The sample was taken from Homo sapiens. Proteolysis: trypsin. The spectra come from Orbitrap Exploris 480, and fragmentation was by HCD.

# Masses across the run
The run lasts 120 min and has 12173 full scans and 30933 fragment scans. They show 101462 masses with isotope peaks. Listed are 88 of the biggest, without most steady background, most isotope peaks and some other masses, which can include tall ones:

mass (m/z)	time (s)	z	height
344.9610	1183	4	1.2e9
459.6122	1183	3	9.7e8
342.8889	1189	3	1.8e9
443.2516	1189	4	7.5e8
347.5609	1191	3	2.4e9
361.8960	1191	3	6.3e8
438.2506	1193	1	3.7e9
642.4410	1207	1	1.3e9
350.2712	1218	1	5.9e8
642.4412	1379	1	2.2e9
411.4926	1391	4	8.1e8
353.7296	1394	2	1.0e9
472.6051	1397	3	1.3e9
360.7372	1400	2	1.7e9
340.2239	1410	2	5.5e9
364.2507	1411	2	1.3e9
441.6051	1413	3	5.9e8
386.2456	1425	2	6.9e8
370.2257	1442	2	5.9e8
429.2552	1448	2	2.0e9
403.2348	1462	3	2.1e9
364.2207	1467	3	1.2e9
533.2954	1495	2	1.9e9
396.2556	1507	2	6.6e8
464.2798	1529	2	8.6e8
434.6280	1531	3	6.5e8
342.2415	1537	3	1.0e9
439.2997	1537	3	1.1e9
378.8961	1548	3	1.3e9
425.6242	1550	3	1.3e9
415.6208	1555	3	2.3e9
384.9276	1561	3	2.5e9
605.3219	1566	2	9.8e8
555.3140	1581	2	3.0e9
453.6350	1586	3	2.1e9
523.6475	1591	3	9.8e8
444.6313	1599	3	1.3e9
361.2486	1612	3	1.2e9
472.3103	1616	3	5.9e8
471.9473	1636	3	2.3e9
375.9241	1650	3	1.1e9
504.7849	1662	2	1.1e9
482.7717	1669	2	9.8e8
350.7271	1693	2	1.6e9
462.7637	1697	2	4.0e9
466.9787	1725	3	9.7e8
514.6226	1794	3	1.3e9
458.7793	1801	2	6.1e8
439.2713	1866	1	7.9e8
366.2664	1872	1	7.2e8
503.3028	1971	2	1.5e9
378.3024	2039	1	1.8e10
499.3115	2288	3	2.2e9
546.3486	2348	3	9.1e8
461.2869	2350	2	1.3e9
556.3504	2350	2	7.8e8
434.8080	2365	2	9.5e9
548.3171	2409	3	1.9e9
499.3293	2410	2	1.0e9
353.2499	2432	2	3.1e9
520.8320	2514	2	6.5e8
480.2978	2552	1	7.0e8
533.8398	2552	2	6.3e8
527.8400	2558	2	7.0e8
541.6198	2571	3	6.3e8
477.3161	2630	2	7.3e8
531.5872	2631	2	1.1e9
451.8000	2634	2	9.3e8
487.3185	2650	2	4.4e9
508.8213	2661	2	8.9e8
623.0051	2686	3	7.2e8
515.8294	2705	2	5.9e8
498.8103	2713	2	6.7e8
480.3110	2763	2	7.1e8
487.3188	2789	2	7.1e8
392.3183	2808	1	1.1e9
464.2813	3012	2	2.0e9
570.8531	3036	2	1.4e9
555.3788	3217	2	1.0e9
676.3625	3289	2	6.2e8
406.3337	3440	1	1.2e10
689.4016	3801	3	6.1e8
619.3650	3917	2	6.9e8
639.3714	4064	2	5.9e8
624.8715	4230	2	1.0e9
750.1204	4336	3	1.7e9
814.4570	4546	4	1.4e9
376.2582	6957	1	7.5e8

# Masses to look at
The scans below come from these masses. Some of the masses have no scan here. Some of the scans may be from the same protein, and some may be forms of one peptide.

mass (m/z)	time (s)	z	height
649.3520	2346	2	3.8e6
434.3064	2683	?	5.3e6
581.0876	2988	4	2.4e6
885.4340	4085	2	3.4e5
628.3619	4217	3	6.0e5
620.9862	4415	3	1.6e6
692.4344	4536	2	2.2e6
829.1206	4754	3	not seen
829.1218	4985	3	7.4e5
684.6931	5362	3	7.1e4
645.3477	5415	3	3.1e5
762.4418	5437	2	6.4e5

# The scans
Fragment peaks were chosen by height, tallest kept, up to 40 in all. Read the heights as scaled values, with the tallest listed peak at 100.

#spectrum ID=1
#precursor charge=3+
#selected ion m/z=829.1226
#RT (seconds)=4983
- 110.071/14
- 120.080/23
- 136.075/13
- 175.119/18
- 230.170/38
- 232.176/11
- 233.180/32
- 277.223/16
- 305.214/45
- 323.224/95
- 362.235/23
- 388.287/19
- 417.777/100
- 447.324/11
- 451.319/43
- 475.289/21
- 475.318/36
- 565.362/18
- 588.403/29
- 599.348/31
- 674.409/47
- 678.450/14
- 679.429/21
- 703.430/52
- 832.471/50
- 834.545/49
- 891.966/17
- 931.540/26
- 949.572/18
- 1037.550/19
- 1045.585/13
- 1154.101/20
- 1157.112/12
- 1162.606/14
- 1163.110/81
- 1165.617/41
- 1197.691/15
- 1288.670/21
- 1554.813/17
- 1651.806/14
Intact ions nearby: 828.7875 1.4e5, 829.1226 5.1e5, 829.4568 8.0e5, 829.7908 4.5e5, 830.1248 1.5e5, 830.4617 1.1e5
Peptide: [TMTpro]-GLIDEVNQDFTN[Deamidated]RINK[TMTpro]
Probability: 99%
From: Fibrinogen alpha chain (FGA, P02671)
Marked peaks:
120.080  imm(F)
305.214  whole tag
362.235  b1
417.777  y4++
447.324  a2
451.319  y1
475.289  y5++
475.318  b2
565.362  y2
588.403  b3
599.348  y7++
678.450  y3
703.430  b4
832.471  b5
834.545  y4
891.966  y12++
931.540  b6
949.572  y5
1045.585  b7
1197.691  y7
1288.670  b9
1554.813  y10
1651.806  b12

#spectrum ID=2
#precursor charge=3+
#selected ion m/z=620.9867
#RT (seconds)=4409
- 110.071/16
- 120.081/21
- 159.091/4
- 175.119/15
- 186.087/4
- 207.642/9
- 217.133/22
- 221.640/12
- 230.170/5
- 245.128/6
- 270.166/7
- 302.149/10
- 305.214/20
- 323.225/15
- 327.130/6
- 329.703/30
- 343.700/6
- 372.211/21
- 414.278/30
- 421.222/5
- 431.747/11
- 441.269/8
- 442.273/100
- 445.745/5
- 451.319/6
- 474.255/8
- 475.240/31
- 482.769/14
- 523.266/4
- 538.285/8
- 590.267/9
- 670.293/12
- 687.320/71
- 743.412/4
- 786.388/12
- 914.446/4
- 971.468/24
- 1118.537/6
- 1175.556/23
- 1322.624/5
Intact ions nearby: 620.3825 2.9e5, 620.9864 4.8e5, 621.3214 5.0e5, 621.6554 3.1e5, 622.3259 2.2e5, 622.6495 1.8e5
Peptide: [TMTpro]-HPFGFGQVPDNWR
Probability: 99%
From: Lysyl oxidase homolog 1 (LOXL1, Q08397)
Marked peaks:
110.071  imm(H)
120.081  imm(F)
159.091  imm(W)
175.119  y1
186.087  int. GQ
217.133  int. PF-CO
221.640  b1++
245.128  int. PF
270.166  b2++
302.149  int. PFG
305.214  whole tag
327.130  int. PDN
343.700  b3++
372.211  b4++
414.278  a1
442.273  b1
445.745  b5++
474.255  b6++
475.240  y3
538.285  b7++
590.267  y4
670.293  y5-NH3
687.320  y5
743.412  b4
786.388  y6
914.446  y7
971.468  y8
1118.537  y9
1175.556  y10
1322.624  y11

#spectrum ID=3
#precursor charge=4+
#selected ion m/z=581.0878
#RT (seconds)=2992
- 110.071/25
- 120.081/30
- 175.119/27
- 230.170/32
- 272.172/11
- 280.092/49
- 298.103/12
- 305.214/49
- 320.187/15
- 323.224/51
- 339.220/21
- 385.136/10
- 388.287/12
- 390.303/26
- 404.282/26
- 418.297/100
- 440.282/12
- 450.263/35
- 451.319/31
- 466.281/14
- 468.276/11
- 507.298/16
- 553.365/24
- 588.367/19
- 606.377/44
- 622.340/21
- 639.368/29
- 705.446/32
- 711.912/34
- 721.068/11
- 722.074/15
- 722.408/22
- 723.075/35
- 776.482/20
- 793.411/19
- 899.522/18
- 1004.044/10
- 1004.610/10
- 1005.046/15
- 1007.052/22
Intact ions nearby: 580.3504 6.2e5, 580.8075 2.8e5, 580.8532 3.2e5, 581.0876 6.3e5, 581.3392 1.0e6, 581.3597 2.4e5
Peptide: [TMTpro]-VK[TMTpro]NQGTADFLPNRPR
Probability: 90%
From: Lysyl oxidase homolog 1 (LOXL1, Q08397)
Marked peaks:
120.081  imm(F)
175.119  y1
272.172  y2
305.214  whole tag
320.187  y5++
404.282  b1
450.263  y7++
639.368  y5
711.912  b8++
899.522  y7

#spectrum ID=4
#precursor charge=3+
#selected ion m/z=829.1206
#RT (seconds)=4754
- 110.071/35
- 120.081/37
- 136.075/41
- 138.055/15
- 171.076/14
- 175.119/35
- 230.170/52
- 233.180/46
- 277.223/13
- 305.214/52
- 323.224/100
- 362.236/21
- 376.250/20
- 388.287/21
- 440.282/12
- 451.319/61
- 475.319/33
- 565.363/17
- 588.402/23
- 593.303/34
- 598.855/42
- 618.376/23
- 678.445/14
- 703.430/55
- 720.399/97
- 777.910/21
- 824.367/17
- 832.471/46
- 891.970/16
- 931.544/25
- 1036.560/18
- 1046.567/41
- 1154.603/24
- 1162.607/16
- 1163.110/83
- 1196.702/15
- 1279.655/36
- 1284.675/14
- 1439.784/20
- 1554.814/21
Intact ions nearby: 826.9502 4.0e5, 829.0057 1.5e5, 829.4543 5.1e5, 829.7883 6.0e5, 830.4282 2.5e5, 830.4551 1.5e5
Same precursor as scan 1, but 4 min earlier. A modification may sit on another residue here, which would move the fragments between the two sites. Shared peaks include that scan's b4, b5, b6, y1, y2, y3, y10 and y12++.
Peptide: [TMTpro]-GLIDEVN[Deamidated]QDFTNRINK[TMTpro]
Probability: 99%
From: Fibrinogen alpha chain (FGA, P02671)
Marked peaks:
120.081  imm(F)
305.214  whole tag
362.236  b1
451.319  y1
475.319  b2
565.363  y2
588.402  b3
598.855  y7++
678.445  y3
703.430  b4
720.399  y9++
777.910  y10++
832.471  b5
891.970  y12++
931.544  b6
1046.567  b7
1196.702  y7
1439.784  y9
1554.814  y10

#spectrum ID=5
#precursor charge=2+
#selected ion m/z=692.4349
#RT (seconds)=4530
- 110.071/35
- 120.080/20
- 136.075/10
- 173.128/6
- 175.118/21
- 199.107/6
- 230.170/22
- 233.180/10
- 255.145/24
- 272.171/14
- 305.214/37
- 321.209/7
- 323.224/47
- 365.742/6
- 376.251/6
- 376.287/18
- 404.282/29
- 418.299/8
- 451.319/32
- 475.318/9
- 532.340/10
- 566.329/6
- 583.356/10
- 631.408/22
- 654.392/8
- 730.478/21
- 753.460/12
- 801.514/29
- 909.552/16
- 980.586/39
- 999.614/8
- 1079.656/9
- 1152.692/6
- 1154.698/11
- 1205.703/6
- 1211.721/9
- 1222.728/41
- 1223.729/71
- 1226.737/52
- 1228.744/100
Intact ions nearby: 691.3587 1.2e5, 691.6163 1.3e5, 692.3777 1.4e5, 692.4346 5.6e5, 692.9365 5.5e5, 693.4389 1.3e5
Peptide: [TMTpro]-VAGVVAPTLPR
Probability: 99%
From: ATP-dependent DNA helicase Q1 (RECQL, P46063)
Marked peaks:
175.118  y1
255.145  y2-NH3
272.171  y2
305.214  whole tag
376.287  a1
404.282  b1
475.318  b2
532.340  b3
566.329  y5-NH3
583.356  y5
631.408  b4
654.392  y6
730.478  b5
753.460  y7
801.514  b6
909.552  y9
980.586  y10
999.614  b8

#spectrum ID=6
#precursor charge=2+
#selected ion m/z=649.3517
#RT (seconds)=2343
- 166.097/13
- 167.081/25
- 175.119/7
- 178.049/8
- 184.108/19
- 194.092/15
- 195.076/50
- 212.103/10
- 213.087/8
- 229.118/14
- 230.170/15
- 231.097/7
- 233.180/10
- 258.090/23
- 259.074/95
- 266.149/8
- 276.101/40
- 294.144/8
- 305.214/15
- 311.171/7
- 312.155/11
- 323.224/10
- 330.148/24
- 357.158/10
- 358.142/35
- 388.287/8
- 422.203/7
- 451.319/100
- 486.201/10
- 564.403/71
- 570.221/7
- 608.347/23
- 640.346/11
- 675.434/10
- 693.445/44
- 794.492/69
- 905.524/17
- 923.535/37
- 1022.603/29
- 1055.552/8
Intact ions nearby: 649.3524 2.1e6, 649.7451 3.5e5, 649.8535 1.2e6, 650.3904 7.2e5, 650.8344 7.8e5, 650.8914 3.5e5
Peptide: QM[Oxidation]VETELK[TMTpro]
Probability: 99%
From: 14-3-3 protein epsilon (YWHAE, P62258)
Marked peaks:
212.103  b2-CH4SO
213.087  int. ET-H2O
229.118  int. VE
231.097  int. ET
258.090  b2-H2O
259.074  b2-NH3
276.101  b2
305.214  whole tag
311.171  b3-CH4SO
357.158  b3-H2O
358.142  b3-NH3
451.319  y1
486.201  b4-H2O
564.403  y2
640.346  p-H2O++
675.434  y3-H2O
693.445  y3
794.492  y4
905.524  y5-H2O
923.535  y5
1022.603  y6

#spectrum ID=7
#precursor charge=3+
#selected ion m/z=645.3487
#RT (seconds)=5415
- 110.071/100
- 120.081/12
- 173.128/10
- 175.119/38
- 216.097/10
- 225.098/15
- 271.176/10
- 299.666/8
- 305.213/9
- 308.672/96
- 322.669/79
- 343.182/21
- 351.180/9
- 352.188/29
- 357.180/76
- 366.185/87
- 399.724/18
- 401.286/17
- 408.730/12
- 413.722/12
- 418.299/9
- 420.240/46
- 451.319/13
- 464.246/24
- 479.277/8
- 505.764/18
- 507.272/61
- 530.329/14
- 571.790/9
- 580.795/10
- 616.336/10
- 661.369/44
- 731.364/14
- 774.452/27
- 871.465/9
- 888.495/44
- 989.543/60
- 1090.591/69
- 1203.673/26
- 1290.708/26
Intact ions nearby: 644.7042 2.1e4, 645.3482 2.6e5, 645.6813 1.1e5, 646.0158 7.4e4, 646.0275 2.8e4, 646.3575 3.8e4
Peptide: [TMTpro]-DSHSLTTNIMEILR
Probability: 99%
From: Fibrinogen alpha chain (FGA, P02671)
Marked peaks:
110.071  imm(H)
175.119  y1
216.097  int. TN
225.098  int. SH
271.176  y2-NH3
305.213  whole tag
322.669  b3++
357.180  b4-H2O++
366.185  b4++
401.286  y3
413.722  b5-H2O++
420.240  b1
464.246  b6-H2O++
479.277  a2
507.272  b2
530.329  y4
571.790  b8-H2O++
580.795  b8++
616.336  a3
661.369  y5
731.364  b4
774.452  y6
871.465  y7-NH3
888.495  y7
989.543  y8
1090.591  y9
1203.673  y10
1290.708  y11

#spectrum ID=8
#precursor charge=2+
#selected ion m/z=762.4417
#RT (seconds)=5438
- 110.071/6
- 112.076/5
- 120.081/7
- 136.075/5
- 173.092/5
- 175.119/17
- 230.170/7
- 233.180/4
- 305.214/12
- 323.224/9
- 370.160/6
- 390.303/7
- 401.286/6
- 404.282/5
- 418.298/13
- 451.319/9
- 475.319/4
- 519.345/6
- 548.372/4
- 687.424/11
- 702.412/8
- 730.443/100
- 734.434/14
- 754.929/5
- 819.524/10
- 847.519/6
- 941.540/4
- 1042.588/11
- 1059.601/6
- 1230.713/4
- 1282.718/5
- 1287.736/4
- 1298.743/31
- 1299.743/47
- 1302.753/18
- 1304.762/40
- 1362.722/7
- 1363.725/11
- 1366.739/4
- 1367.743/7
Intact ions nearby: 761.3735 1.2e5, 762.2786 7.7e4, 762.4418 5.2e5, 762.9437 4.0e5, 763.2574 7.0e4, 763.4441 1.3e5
Peptide: [TMTpro]-LTTNIM[Oxidation]EILR
Probability: 90%
From: Fibrinogen alpha chain (FGA, P02671)
Marked peaks:
175.119  y1
305.214  whole tag
390.303  a1
401.286  y3
418.298  b1
519.345  b2
730.443  p-CH4SO++
734.434  b4
819.524  a5
847.519  b5
941.540  y8-CH4SO
1042.588  y9-CH4SO
1059.601  b7-CH4SO

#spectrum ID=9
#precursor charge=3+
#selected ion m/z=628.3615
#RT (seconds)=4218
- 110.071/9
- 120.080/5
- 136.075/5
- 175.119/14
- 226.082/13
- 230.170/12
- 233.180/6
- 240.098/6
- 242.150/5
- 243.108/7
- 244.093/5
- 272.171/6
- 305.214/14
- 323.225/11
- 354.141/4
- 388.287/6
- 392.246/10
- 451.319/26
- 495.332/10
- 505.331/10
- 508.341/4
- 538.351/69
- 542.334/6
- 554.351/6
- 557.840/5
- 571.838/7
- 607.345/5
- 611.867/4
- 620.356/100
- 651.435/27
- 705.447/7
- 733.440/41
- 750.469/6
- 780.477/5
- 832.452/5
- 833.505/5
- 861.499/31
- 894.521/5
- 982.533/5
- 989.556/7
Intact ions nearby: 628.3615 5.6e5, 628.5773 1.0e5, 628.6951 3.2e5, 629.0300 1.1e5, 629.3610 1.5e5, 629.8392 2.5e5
Peptide: [TMTpro]-SLDLQQNEISK[TMTpro]
Probability: 99%
From: Leucine-rich repeat-containing protein 17 (LRRC17, Q8N6Y2)
Marked peaks:
226.082  int. NE-H2O
242.150  int. LQ
243.108  int. QN
244.093  int. NE
305.214  whole tag
392.246  b1
451.319  y1
505.331  b2
538.351  y2
620.356  b3
651.435  y3
705.447  a4
733.440  b4
780.477  y4
833.505  a5
861.499  b5
894.521  y5
989.556  b6

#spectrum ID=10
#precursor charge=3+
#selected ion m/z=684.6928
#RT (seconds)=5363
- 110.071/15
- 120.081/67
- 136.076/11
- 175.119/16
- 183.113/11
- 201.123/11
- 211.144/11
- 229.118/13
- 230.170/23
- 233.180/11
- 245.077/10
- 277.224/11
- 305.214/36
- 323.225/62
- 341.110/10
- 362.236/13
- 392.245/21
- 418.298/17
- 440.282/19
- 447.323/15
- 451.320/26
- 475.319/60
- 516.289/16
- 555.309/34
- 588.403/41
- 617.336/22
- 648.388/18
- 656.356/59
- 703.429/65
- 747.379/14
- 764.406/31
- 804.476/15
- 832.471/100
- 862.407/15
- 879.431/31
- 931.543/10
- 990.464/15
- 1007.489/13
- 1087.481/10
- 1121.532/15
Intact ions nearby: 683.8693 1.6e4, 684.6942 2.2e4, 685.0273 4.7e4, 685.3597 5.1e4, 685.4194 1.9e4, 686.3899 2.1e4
Against scan 4, this peptide measures about 433.28 Da lighter. Recurring here: that scan's b1, b2, b3, b4, b5 and b6. Shifted by that mass: scan 4's y10 to 1121.532 (y9 here).
Peptide: [TMTpro]-GLIDEVNQDFTNRIN
Probability: 99%
From: Fibrinogen alpha chain (FGA, P02671)
Marked peaks:
120.081  imm(F)
229.118  y2-NH3
245.077  int. DE
305.214  whole tag
362.236  b1
447.323  a2
475.319  b2
516.289  y4
588.403  b3
617.336  y5
703.429  b4
747.379  y6-NH3
764.406  y6
804.476  a5
832.471  b5
862.407  y7-NH3
879.431  y7
931.543  b6
990.464  y8-NH3
1007.489  y8
1121.532  y9

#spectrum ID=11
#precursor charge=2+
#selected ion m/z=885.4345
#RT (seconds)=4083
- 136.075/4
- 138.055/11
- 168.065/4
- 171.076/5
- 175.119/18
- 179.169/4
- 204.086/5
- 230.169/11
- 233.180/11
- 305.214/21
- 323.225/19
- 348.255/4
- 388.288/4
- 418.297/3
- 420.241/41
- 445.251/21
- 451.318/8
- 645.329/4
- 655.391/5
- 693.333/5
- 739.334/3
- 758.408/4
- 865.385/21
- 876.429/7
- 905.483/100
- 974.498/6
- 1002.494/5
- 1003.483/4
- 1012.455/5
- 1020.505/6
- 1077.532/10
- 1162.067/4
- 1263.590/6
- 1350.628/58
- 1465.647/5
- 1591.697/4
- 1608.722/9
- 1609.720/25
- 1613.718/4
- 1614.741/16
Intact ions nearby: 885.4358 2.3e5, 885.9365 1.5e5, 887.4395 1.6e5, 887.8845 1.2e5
Peptide: [TMTpro]-DSGEGDFLAEGGGVR
Probability: 99%
From: Fibrinogen alpha chain (FGA, P02671)
Marked peaks:
175.119  y1
305.214  whole tag
420.241  b1
445.251  y5
645.329  y7
693.333  b4
758.408  y8
865.385  b6
876.429  p-H2O++
905.483  y9
1002.494  y10-H2O
1003.483  y10-NH3
1012.455  b7
1020.505  y10
1077.532  y11
1263.590  y13
1350.628  y14

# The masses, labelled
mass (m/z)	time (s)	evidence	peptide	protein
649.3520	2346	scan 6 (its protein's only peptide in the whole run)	QM[Oxidation]VETELK[TMTpro]	YWHAE (rests on one peptide)
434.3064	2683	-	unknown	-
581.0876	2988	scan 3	[TMTpro]-VK[TMTpro]NQGTADFLPNRPR	LOXL1
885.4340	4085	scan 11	[TMTpro]-DSGEGDFLAEGGGVR	FGA
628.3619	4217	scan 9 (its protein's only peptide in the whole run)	[TMTpro]-SLDLQQNEISK[TMTpro]	LRRC17 (rests on one peptide)
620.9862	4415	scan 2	[TMTpro]-HPFGFGQVPDNWR	LOXL1
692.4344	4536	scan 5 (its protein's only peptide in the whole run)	[TMTpro]-VAGVVAPTLPR	RECQL (rests on one peptide)
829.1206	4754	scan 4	[TMTpro]-GLIDEVN[Deamidated]QDFTNRINK[TMTpro]	FGA
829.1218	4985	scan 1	[TMTpro]-GLIDEVNQDFTN[Deamidated]RINK[TMTpro]	FGA
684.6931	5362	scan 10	[TMTpro]-GLIDEVNQDFTNRIN	FGA
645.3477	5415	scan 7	[TMTpro]-DSHSLTTNIMEILR	FGA
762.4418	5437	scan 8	[TMTpro]-LTTNIM[Oxidation]EILR	FGA

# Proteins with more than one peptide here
- Scans 1, 4, 7, 8, 10 and 11: 5 peptides of Fibrinogen alpha chain (FGA, P02671). These scans cover residues 21-35, 72-87 and 101-114 of its 866 residues.
- Scans 2 and 3: 2 peptides of Lysyl oxidase homolog 1 (LOXL1, Q08397). These scans cover residues 117-129 and 426-440 of its 574 residues.